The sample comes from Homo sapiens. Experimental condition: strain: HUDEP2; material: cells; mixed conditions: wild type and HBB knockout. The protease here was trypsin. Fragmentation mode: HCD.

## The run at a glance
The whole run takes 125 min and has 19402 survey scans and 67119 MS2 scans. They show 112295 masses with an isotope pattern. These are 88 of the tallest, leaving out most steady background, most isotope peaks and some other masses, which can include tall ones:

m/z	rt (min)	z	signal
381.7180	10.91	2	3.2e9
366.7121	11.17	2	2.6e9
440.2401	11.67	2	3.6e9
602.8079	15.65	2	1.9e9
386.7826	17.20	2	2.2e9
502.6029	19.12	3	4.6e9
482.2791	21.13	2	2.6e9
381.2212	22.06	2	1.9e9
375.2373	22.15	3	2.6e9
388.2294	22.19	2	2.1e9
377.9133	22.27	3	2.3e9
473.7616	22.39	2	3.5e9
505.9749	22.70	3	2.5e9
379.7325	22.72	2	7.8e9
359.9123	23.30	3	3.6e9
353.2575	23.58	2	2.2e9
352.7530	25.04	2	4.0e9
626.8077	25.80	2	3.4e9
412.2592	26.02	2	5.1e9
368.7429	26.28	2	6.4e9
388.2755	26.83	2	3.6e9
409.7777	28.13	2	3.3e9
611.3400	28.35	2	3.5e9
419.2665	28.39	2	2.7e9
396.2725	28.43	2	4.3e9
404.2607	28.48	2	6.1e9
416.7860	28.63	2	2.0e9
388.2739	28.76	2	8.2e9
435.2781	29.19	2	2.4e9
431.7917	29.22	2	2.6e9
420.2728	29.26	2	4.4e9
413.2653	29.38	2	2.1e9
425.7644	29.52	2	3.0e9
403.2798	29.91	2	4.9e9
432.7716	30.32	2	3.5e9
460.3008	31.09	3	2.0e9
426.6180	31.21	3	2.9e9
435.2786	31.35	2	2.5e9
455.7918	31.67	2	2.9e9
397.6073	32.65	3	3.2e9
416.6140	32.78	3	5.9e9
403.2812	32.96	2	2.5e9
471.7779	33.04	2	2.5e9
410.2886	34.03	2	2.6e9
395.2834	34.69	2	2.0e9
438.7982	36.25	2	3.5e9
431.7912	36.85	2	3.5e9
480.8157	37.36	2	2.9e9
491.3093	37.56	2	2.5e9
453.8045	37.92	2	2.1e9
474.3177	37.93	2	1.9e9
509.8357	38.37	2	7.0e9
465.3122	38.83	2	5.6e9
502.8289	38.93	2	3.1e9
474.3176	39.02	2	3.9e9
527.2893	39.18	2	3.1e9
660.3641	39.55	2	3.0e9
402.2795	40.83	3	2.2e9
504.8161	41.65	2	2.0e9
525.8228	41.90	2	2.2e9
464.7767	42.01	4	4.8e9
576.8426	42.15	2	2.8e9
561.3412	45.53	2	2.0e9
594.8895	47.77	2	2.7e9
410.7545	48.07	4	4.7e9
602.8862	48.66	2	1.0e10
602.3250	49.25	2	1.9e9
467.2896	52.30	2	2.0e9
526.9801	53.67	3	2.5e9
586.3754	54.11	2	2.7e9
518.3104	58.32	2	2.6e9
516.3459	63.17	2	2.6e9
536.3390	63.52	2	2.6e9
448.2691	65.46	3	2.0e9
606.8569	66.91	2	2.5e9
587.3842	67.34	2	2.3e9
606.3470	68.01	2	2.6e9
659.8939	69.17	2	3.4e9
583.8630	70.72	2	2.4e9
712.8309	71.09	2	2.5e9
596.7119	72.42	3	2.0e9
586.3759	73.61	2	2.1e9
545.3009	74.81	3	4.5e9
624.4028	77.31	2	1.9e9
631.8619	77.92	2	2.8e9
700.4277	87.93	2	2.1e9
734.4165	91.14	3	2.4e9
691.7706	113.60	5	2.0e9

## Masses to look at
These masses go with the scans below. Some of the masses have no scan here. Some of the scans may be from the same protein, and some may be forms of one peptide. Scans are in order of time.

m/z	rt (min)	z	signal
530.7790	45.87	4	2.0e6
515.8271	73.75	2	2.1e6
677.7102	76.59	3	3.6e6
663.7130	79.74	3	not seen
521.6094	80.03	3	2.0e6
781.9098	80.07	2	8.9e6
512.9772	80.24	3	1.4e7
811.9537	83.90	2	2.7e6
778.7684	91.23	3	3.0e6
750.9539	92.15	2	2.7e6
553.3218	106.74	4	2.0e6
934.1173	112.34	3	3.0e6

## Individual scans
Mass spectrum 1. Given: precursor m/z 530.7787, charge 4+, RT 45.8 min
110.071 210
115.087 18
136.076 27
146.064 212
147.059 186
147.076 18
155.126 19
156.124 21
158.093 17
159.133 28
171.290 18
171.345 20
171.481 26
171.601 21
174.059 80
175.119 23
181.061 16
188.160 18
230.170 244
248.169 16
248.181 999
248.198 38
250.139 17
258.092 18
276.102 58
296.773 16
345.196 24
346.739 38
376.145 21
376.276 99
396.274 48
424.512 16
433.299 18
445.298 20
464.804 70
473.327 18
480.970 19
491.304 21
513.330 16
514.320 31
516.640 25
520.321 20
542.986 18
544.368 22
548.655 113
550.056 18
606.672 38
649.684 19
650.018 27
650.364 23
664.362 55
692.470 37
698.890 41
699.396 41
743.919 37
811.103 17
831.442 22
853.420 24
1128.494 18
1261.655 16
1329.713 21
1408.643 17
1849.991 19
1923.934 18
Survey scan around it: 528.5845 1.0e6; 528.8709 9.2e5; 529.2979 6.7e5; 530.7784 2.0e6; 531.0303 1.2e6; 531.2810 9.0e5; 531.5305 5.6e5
Putative peptide: not identified

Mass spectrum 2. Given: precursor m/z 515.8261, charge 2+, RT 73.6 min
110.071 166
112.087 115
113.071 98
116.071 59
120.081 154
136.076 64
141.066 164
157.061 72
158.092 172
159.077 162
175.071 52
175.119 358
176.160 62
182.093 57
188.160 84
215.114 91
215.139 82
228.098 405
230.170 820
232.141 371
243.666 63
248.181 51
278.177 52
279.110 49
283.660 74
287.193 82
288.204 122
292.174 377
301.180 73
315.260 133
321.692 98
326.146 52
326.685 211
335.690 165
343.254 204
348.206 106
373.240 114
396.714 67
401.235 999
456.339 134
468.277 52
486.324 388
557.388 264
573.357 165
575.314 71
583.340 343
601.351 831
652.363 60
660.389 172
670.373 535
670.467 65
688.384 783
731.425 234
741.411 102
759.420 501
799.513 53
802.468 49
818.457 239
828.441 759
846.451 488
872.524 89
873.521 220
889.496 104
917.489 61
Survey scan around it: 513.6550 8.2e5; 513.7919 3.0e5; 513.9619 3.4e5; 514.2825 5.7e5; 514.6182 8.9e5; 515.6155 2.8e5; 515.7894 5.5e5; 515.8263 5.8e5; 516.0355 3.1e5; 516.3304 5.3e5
Putative peptide: [TMT6plex]-LLTLEGR
Probability correct: 90%
Could also be: none found
Protein: Zinc finger protein 777 (ZNF777, Q9ULD5) (or a close relative)
Matched peaks:
110.071 166 ?
112.087 115 Imm-R-NH3
113.071 98 ?
116.071 59 ?
120.081 154 ?
136.076 64 ?
141.066 164 ?
157.061 72 ?
158.092 172 y1-NH3
159.077 162 ?
175.071 52 ?
175.119 358 y1
176.160 62 ?
182.093 57 ?
188.160 84 ?
215.114 91 y2-NH3
215.139 82 ?
228.098 405 ?
230.170 820 tag ion
232.141 371 y2
243.666 63 ?
248.181 51 ?
278.177 52 ?
279.110 49 ?
283.660 74 ?
287.193 82 ?
288.204 122 ?
292.174 377 ?
301.180 73 ?
315.260 133 a1
321.692 98 ?
326.146 52 ?
326.685 211 ?
335.690 165 ?
343.254 204 b1
348.206 106 ?
373.240 114 ?
396.714 67 ?
401.235 999 ?
456.339 134 b2
468.277 52 ?
486.324 388 ?
557.388 264 b3
573.357 165 ?
575.314 71 y5
583.340 343 ?
601.351 831 ?
652.363 60 ?
660.389 172 ?
670.373 535 ?
670.467 65 b4
688.384 783 ?
731.425 234 ?
741.411 102 ?
759.420 501 ?
799.513 53 b5
802.468 49 ?
818.457 239 ?
828.441 759 ?
846.451 488 ?
872.524 89 ?
873.521 220 ?
889.496 104 ?
917.489 61 ?

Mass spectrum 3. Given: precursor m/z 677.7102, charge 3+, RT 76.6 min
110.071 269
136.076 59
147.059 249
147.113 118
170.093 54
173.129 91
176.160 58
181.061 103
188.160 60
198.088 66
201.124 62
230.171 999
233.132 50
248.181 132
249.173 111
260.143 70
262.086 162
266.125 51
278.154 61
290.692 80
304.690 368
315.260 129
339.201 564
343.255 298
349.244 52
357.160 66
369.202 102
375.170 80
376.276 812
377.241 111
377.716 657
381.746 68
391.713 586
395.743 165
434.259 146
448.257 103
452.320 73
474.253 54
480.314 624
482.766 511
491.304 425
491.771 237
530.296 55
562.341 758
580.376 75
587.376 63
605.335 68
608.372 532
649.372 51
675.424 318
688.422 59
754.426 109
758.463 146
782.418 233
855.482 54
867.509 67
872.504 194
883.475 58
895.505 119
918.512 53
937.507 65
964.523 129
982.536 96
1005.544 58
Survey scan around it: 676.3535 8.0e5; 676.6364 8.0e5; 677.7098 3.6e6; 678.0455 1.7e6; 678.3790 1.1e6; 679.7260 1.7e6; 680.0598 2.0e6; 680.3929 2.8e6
Putative peptide: [+229.1629]-IHQC[+71.0371]ISINM[+15.9949]LADK[+229.1629]
Probability correct: 90%
Could also be: none found
Protein: Eukaryotic translation initiation factor 3 subunit E (EIF3E, P60228)
Matched peaks:
110.071 269 Imm-H
136.076 59 ?
147.059 249 ?
147.113 118 ?
170.093 54 ?
173.129 91 IS-CO internal
176.160 58 ?
181.061 103 ?
188.160 60 ?
198.088 66 ?
201.124 62 IS internal
230.171 999 tag ion
233.132 50 ?
248.181 132 ?
249.173 111 ?
260.143 70 ?
262.086 162 NM[+15.9949] internal
266.125 51 HQ internal
278.154 61 ?
290.692 80 ?
304.690 368 b3^2
315.260 129 a1
339.201 564 ?
343.255 298 b1
349.244 52 ?
357.160 66 C[+71.0371]IS-H2O internal
369.202 102 ?
375.170 80 C[+71.0371]IS internal
376.276 812 y1
377.241 111 ?
377.716 657 ?
381.746 68 ?
391.713 586 b4^2
395.743 165 ?
434.259 146 ?
448.257 103 b5^2
452.320 73 a2
474.253 54 ?
480.314 624 b2
482.766 511 b6-H2O^2
491.304 425 y2
491.771 237 b6^2
530.296 55 ?
562.341 758 y3
580.376 75 a3
587.376 63 ?
605.335 68 b8^2
608.372 532 b3
649.372 51 ?
675.424 318 y4
688.422 59 ?
754.426 109 a4
758.463 146 y5-CH4SO
782.418 233 b4
855.482 54 ?
867.509 67 a5
872.504 194 y6-CH4SO
883.475 58 ?
895.505 119 b5
918.512 53 ?
937.507 65 ?
964.523 129 b6-H2O
982.536 96 b6
1005.544 58 ?

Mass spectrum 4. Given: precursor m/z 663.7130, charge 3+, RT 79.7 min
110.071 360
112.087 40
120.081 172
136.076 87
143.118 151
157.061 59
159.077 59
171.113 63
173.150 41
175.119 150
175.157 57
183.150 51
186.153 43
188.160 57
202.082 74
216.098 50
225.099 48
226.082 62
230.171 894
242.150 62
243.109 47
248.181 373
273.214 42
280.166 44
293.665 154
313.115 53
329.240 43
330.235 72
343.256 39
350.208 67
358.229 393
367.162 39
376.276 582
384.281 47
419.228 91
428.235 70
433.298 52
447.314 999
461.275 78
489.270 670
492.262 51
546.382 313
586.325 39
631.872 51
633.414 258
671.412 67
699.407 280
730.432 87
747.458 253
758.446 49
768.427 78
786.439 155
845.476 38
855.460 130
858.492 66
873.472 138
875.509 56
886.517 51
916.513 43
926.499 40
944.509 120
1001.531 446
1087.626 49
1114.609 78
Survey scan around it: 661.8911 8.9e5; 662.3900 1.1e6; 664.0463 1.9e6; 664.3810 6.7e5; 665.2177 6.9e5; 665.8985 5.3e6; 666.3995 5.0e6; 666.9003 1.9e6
Putative peptide: [TMT6plex]-QMPLSSAGLQNSVAK[TMT6plex]
Probability correct: 99%
Could also be: none found
Protein: MAP7 domain-containing protein 3 (MAP7D3, Q8IWC1)
Matched peaks:
110.071 360 ?
112.087 40 ?
120.081 172 ?
136.076 87 ?
143.118 151 GL-CO internal
157.061 59 ?
159.077 59 SA internal
171.113 63 GL internal
173.150 41 ?
175.119 150 ?
175.157 57 ?
183.150 51 ?
186.153 43 ?
188.160 57 ?
202.082 74 NS internal
216.098 50 SAG internal
225.099 48 ?
226.082 62 ?
230.171 894 tag ion
242.150 62 LQ internal
243.109 47 QN internal
248.181 373 ?
273.214 42 ?
280.166 44 ?
293.665 154 ?
313.115 53 ?
329.240 43 ?
330.235 72 a1
343.256 39 ?
350.208 67 ?
358.229 393 b1
367.162 39 ?
376.276 582 y1
384.281 47 ?
419.228 91 ?
428.235 70 ?
433.298 52 ?
447.314 999 y2
461.275 78 a2
489.270 670 b2
492.262 51 ?
546.382 313 y3
586.325 39 b3
631.872 51 ?
633.414 258 y4
671.412 67 a4
699.407 280 b4
730.432 87 y5-NH3
747.458 253 y5
758.446 49 a5
768.427 78 b5-H2O
786.439 155 b5
845.476 38 a6
855.460 130 b6-H2O
858.492 66 y6-NH3
873.472 138 b6
875.509 56 y6
886.517 51 ?
916.513 43 a7
926.499 40 b7-H2O
944.509 120 b7
1001.531 446 b8
1087.626 49 ?
1114.609 78 b9

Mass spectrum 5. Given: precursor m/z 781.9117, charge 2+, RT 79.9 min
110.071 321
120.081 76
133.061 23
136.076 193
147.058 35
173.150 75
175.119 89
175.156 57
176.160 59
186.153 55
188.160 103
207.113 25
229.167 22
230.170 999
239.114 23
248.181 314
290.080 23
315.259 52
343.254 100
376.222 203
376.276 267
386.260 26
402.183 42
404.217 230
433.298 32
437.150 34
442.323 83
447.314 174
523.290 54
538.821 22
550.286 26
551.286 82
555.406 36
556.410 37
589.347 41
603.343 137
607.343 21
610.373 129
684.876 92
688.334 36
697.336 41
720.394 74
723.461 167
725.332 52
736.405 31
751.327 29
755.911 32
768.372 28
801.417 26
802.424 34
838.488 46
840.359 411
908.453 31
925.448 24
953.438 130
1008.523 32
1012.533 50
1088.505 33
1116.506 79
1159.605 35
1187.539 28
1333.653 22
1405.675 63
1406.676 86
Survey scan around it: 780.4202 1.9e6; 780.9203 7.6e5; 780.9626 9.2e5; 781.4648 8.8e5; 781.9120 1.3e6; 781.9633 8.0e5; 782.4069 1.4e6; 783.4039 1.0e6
Putative peptide: [+229.1629]-C[+71.0371]FC[+71.0371]DLYAK[+229.1629]
Probability correct: 90%
Could also be: none found
Protein: Four and a half LIM domains protein 2 (FHL2, Q14192)
Matched peaks:
110.071 321 ?
120.081 76 Imm-F
133.061 23 ?
136.076 193 Imm-Y
147.058 35 ?
173.150 75 ?
175.119 89 ?
175.156 57 ?
176.160 59 ?
186.153 55 ?
188.160 103 ?
207.113 25 ?
229.167 22 ?
230.170 999 tag ion
239.114 23 ?
248.181 314 ?
290.080 23 C[+71.0371]D internal
315.259 52 ?
343.254 100 ?
376.222 203 a1
376.276 267 y1
386.260 26 ?
402.183 42 ?
404.217 230 b1
433.298 32 ?
437.150 34 FC[+71.0371]D internal
442.323 83 ?
447.314 174 y2
523.290 54 a2
538.821 22 ?
550.286 26 ?
551.286 82 b2
555.406 36 ?
556.410 37 ?
589.347 41 ?
603.343 137 ?
607.343 21 ?
610.373 129 y3
684.876 92 ?
688.334 36 ?
697.336 41 a3
720.394 74 ?
723.461 167 y4
725.332 52 b3
736.405 31 ?
751.327 29 ?
755.911 32 ?
768.372 28 ?
801.417 26 ?
802.424 34 ?
838.488 46 y5
840.359 411 b4
908.453 31 ?
925.448 24 a5
953.438 130 b5
1008.523 32 ?
1012.533 50 y6
1088.505 33 a6
1116.506 79 b6
1159.605 35 y7
1187.539 28 b7
1333.653 22 ?
1405.675 63 ?
1406.676 86 ?

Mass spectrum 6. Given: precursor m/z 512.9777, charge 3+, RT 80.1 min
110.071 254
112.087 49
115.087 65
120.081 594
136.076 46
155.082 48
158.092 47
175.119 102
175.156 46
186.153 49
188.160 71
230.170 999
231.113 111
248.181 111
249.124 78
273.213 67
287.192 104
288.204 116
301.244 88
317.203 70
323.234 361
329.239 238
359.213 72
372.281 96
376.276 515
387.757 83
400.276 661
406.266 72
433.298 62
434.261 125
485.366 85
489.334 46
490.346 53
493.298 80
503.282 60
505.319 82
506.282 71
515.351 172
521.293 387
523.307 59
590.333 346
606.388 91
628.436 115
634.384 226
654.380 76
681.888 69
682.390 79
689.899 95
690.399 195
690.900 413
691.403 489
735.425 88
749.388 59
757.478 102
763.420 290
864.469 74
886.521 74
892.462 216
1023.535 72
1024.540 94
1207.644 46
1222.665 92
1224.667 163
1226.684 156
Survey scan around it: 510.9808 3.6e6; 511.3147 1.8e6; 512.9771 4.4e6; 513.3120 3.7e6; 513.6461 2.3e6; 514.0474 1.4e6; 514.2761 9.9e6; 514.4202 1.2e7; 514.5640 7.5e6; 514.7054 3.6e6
Putative peptide: [TMT6plex]-GFSLEEK[TMT6plex]LR
Probability correct: 99%
Could also be: none found
Protein: Lysine-specific demethylase 2B (KDM2B, Q8NHM5)
Matched peaks:
110.071 254 ?
112.087 49 Imm-R-NH3
115.087 65 ?
120.081 594 Imm-F
136.076 46 ?
155.082 48 ?
158.092 47 y1-NH3
175.119 102 y1
175.156 46 ?
186.153 49 ?
188.160 71 ?
230.170 999 tag ion
231.113 111 ?
248.181 111 ?
249.124 78 ?
273.213 67 ?
287.192 104 b1
288.204 116 y2
301.244 88 ?
317.203 70 ?
323.234 361 y3^2
329.239 238 ?
359.213 72 ?
372.281 96 ?
376.276 515 ?
387.757 83 y4^2
400.276 661 ?
406.266 72 a2
433.298 62 ?
434.261 125 b2
485.366 85 ?
489.334 46 ?
490.346 53 ?
493.298 80 a3
503.282 60 b3-H2O
505.319 82 ?
506.282 71 ?
515.351 172 ?
521.293 387 b3
523.307 59 ?
590.333 346 ?
606.388 91 ?
628.436 115 y3-NH3
634.384 226 ?
654.380 76 ?
681.888 69 ?
682.390 79 ?
689.899 95 ?
690.399 195 ?
690.900 413 ?
691.403 489 ?
735.425 88 a5
749.388 59 ?
757.478 102 y4-NH3
763.420 290 b5
864.469 74 a6
886.521 74 y5-NH3
892.462 216 b6
1023.535 72 ?
1024.540 94 ?
1207.644 46 ?
1222.665 92 ?
1224.667 163 ?
1226.684 156 ?

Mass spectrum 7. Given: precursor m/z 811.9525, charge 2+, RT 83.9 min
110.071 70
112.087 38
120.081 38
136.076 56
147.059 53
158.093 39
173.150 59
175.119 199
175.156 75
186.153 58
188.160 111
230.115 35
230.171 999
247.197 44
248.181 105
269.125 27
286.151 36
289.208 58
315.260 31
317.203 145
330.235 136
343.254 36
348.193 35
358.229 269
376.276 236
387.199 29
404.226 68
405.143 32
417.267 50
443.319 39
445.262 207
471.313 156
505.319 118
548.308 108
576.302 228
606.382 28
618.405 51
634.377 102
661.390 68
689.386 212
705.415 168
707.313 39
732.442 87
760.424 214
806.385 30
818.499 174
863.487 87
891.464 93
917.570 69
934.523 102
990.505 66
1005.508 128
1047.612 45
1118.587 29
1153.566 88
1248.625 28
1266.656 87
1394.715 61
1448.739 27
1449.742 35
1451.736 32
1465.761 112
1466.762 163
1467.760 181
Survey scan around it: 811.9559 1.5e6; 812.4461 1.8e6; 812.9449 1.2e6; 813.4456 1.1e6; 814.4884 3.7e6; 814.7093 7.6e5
Putative peptide: [TMT6plex]-SQMLAMNIEK[TMT6plex]
Probability correct: 99%
Could also be: none found
Protein: Eukaryotic translation initiation factor 3 subunit E (EIF3E, P60228)
Matched peaks:
110.071 70 ?
112.087 38 ?
120.081 38 ?
136.076 56 ?
147.059 53 ?
158.093 39 ?
173.150 59 ?
175.119 199 ?
175.156 75 ?
186.153 58 ?
188.160 111 ?
230.115 35 ?
230.171 999 tag ion
247.197 44 ?
248.181 105 ?
269.125 27 ?
286.151 36 ?
289.208 58 a1
315.260 31 ?
317.203 145 b1
330.235 136 ?
343.254 36 ?
348.193 35 ?
358.229 269 ?
376.276 236 y1
387.199 29 ?
404.226 68 ?
405.143 32 ?
417.267 50 a2
443.319 39 ?
445.262 207 b2
471.313 156 ?
505.319 118 y2
548.308 108 a3
576.302 228 b3
606.382 28 ?
618.405 51 y3
634.377 102 ?
661.390 68 a4
689.386 212 b4
705.415 168 ?
707.313 39 ?
732.442 87 y4
760.424 214 b5
806.385 30 ?
818.499 174 ?
863.487 87 y5
891.464 93 b6
917.570 69 ?
934.523 102 y6
990.505 66 ?
1005.508 128 b7
1047.612 45 y7
1118.587 29 b8
1153.566 88 ?
1248.625 28 ?
1266.656 87 ?
1394.715 61 ?
1448.739 27 ?
1449.742 35 ?
1451.736 32 ?
1465.761 112 ?
1466.762 163 ?
1467.760 181 ?

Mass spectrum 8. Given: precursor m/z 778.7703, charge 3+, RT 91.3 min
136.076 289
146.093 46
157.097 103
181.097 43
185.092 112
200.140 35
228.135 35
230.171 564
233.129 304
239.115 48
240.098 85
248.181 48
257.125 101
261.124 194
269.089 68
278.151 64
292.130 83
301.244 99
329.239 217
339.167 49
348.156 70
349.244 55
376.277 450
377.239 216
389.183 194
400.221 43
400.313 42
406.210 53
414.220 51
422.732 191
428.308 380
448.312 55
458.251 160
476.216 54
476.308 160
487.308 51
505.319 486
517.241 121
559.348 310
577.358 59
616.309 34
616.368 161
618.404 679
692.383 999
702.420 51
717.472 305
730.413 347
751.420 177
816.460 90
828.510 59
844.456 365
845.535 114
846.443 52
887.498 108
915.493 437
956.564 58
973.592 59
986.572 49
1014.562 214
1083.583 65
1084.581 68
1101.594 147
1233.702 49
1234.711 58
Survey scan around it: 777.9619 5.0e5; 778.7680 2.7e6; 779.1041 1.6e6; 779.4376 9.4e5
Putative peptide: [TMT6plex]-VVMGNNAVSPYQQVIEK[TMT6plex]
Probability correct: 99%
Could also be: none found
Protein: Eukaryotic translation initiation factor 3 subunit E (EIF3E, P60228)
Matched peaks:
136.076 289 Imm-Y
146.093 46 ?
157.097 103 SP-CO internal
181.097 43 ?
185.092 112 SP internal
200.140 35 QV-CO internal
228.135 35 QV internal
230.171 564 tag ion
233.129 304 PY-CO internal
239.115 48 ?
240.098 85 ?
248.181 48 ?
257.125 101 QQ internal
261.124 194 PY internal
269.089 68 ?
278.151 64 ?
292.130 83 YQ internal
301.244 99 a1
329.239 217 b1
339.167 49 ?
348.156 70 SPY internal
349.244 55 ?
376.277 450 y1
377.239 216 ?
389.183 194 PYQ internal
400.221 43 ?
400.313 42 a2
406.210 53 ?
414.220 51 ?
422.732 191 ?
428.308 380 b2
448.312 55 ?
458.251 160 ?
476.216 54 SPYQ internal
476.308 160 ?
487.308 51 y2-H2O
505.319 486 y2
517.241 121 PYQQ internal
559.348 310 b3
577.358 59 ?
616.309 34 PYQQV internal
616.368 161 b4
618.404 679 y3
692.383 999 ?
702.420 51 a5
717.472 305 y4
730.413 347 b5
751.420 177 ?
816.460 90 a6
828.510 59 y5-NH3
844.456 365 b6
845.535 114 y5
846.443 52 ?
887.498 108 a7
915.493 437 b7
956.564 58 y6-NH3
973.592 59 y6
986.572 49 a8
1014.562 214 b8
1083.583 65 b9-H2O
1084.581 68 b9-H2O iso1
1101.594 147 b9
1233.702 49 y8
1234.711 58 y8 iso1

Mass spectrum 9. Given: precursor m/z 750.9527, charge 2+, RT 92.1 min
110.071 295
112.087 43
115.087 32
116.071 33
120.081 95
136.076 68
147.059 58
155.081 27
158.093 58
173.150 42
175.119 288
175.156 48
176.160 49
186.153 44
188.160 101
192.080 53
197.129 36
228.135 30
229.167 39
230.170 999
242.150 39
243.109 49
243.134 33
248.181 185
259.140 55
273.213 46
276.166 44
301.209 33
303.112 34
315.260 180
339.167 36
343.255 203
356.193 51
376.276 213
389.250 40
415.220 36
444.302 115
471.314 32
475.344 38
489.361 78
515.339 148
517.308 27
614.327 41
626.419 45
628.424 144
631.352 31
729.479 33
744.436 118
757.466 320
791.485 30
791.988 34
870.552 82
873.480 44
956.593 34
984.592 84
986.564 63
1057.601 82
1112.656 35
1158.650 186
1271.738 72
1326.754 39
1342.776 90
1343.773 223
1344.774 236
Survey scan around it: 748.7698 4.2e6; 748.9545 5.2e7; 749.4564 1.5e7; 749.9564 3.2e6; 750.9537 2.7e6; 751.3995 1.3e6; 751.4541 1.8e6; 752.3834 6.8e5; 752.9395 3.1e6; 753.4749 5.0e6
Putative peptide: [TMT6plex]-LTALEINQITR
Probability correct: 99%
Could also be: none found
Protein: WD repeat-containing protein 35 (WDR35, Q9P2L0)
Matched peaks:
110.071 295 ?
112.087 43 Imm-R-NH3
115.087 32 ?
116.071 33 ?
120.081 95 ?
136.076 68 ?
147.059 58 ?
155.081 27 ?
158.093 58 y1-NH3
173.150 42 ?
175.119 288 y1
175.156 48 ?
176.160 49 ?
186.153 44 ?
188.160 101 ?
192.080 53 ?
197.129 36 ?
228.135 30 ?
229.167 39 ?
230.170 999 tag ion
242.150 39 ?
243.109 49 ?
243.134 33 ?
248.181 185 ?
259.140 55 y2-NH3
273.213 46 ?
276.166 44 y2
301.209 33 ?
303.112 34 ?
315.260 180 a1
339.167 36 ?
343.255 203 b1
356.193 51 INQ internal
376.276 213 ?
389.250 40 y3
415.220 36 TALE internal
444.302 115 b2
471.314 32 ?
475.344 38 ?
489.361 78 ?
515.339 148 b3
517.308 27 y4
614.327 41 y5-NH3
626.419 45 ?
628.424 144 b4
631.352 31 y5
729.479 33 ?
744.436 118 y6
757.466 320 b5
791.485 30 ?
791.988 34 ?
870.552 82 b6
873.480 44 y7
956.593 34 a7
984.592 84 b7
986.564 63 y8
1057.601 82 y9
1112.656 35 b8
1158.650 186 y10
1271.738 72 ?
1326.754 39 ?
1342.776 90 ?
1343.773 223 ?
1344.774 236 ?

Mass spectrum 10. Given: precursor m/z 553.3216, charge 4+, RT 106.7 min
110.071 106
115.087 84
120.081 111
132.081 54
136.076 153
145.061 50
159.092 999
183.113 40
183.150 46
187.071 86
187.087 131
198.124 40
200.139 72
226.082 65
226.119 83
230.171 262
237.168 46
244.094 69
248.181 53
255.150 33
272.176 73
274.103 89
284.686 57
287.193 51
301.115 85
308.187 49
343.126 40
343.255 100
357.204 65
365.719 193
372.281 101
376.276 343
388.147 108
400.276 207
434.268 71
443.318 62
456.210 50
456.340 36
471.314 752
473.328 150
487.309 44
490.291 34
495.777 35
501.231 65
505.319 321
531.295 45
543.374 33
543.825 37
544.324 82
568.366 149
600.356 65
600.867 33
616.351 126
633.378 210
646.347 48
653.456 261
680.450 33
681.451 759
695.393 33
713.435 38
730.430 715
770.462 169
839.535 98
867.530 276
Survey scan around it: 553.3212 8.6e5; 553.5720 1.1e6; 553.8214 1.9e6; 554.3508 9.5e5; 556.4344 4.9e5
Putative peptide: [TMT6plex]-GIAPIWISGENIPQEK[TMT6plex]
Probability correct: 99%
Could also be: none found
Protein: Programmed cell death protein 2 (PDCD2, Q16342)
Matched peaks:
110.071 106 ?
115.087 84 ?
120.081 111 ?
132.081 54 ?
136.076 153 ?
145.061 50 SG internal
159.092 999 Imm-W
183.113 40 ?
183.150 46 ?
187.071 86 GE internal
187.087 131 ?
198.124 40 PQ-CO internal
200.139 72 ?
226.082 65 EN-H2O internal
226.119 83 PQ internal
230.171 262 tag ion
237.168 46 ?
244.094 69 EN internal
248.181 53 ?
255.150 33 ?
272.176 73 ?
274.103 89 SGE internal
284.686 57 ?
287.193 51 b1
301.115 85 GEN internal
308.187 49 y3-H2O^2
343.126 40 ?
343.255 100 ?
357.204 65 y4-NH3^2
365.719 193 y4^2
372.281 101 a2
376.276 343 y1
388.147 108 SGEN internal
400.276 207 b2
434.268 71 ?
443.318 62 a3
456.210 50 ?
456.340 36 ?
471.314 752 b3
473.328 150 ?
487.309 44 y2-H2O
490.291 34 ?
495.777 35 ?
501.231 65 ?
505.319 321 y2
531.295 45 ?
543.374 33 ?
543.825 37 ?
544.324 82 ?
568.366 149 b4
600.356 65 ?
600.867 33 ?
616.351 126 y3-NH3
633.378 210 y3
646.347 48 ?
653.456 261 a5
680.450 33 ?
681.451 759 b5
695.393 33 ?
713.435 38 ?
730.430 715 y4
770.462 169 ?
839.535 98 a6
867.530 276 b6

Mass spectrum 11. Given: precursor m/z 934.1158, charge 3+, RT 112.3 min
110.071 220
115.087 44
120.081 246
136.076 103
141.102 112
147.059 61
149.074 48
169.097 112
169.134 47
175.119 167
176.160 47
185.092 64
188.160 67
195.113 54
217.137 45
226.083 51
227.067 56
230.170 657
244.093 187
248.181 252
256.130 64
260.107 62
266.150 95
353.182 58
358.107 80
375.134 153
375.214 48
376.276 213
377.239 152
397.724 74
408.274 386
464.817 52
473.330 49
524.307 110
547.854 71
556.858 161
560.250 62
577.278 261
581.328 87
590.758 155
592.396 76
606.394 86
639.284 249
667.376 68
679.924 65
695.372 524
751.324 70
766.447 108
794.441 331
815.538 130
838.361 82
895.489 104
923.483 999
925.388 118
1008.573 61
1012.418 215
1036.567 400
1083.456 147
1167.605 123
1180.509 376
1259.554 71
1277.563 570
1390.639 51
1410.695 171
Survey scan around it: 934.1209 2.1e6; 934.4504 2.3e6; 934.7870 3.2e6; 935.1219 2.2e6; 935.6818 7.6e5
Putative peptide: [+229.1629]-FFGNVELMQDLPPASSSC[+71.0371]PSMSR
Probability correct: 90%
Could also be: none found
Protein: UPF0688 protein C1orf174 (C1orf174, Q8IYL3)
Matched peaks:
110.071 220 ?
115.087 44 ?
120.081 246 Imm-F
136.076 103 ?
141.102 112 PA-CO internal
147.059 61 ?
149.074 48 ?
169.097 112 PA internal
169.134 47 ?
175.119 167 y1
176.160 47 ?
185.092 64 PS internal
188.160 67 ?
195.113 54 PP internal
217.137 45 ?
226.083 51 ?
227.067 56 ?
230.170 657 tag ion
244.093 187 QD internal
248.181 252 ?
256.130 64 PAS internal
260.107 62 MQ internal
266.150 95 PPA internal
353.182 58 PPAS internal
358.107 80 ?
375.134 153 MQD internal
375.214 48 ?
376.276 213 ?
377.239 152 b1
397.724 74 ?
408.274 386 ?
464.817 52 ?
473.330 49 ?
524.307 110 b2
547.854 71 ?
556.858 161 ?
560.250 62 y5-NH3
577.278 261 y5
581.328 87 b3
590.758 155 y11^2
592.396 76 ?
606.394 86 ?
639.284 249 y12^2
667.376 68 a4
679.924 65 ?
695.372 524 b4
751.324 70 y6
766.447 108 a5
794.441 331 b5
815.538 130 ?
838.361 82 y7
895.489 104 a6
923.483 999 b6
925.388 118 y8
1008.573 61 a7
1012.418 215 y9
1036.567 400 b7
1083.456 147 y10
1167.605 123 b8
1180.509 376 y11
1259.554 71 y12-H2O
1277.563 570 y12
1390.639 51 y13
1410.695 171 b10

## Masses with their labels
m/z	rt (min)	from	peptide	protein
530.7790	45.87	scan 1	unknown	-
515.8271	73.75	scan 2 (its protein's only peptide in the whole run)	[TMT6plex]-LLTLEGR	ZNF777 (or a close relative) (rests on one peptide)
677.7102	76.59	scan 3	[+229.1629]-IHQC[+71.0371]ISINM[+15.9949]LADK[+229.1629]	EIF3E
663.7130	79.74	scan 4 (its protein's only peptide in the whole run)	[TMT6plex]-QMPLSSAGLQNSVAK[TMT6plex]	MAP7D3 (rests on one peptide)
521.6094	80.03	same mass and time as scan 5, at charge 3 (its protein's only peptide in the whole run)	[+229.1629]-C[+71.0371]FC[+71.0371]DLYAK[+229.1629]	FHL2 (rests on one peptide)
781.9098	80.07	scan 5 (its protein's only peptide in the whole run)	[+229.1629]-C[+71.0371]FC[+71.0371]DLYAK[+229.1629]	FHL2 (rests on one peptide)
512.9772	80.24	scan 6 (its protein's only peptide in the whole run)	[TMT6plex]-GFSLEEK[TMT6plex]LR	KDM2B (rests on one peptide)
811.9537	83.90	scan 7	[TMT6plex]-SQMLAMNIEK[TMT6plex]	EIF3E
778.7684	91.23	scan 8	[TMT6plex]-VVMGNNAVSPYQQVIEK[TMT6plex]	EIF3E
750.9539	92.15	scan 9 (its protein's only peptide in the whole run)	[TMT6plex]-LTALEINQITR	WDR35 (rests on one peptide)
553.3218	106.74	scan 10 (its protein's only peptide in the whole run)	[TMT6plex]-GIAPIWISGENIPQEK[TMT6plex]	PDCD2 (rests on one peptide)
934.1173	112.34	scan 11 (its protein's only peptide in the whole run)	[+229.1629]-FFGNVELMQDLPPASSSC[+71.0371]PSMSR	C1orf174 (rests on one peptide)

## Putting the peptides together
- Scans 3, 7 and 8: 3 peptides of Eukaryotic translation initiation factor 3 subunit E (EIF3E, P60228). These scans cover residues 347-359, 391-407 and 415-424 of its 445 residues.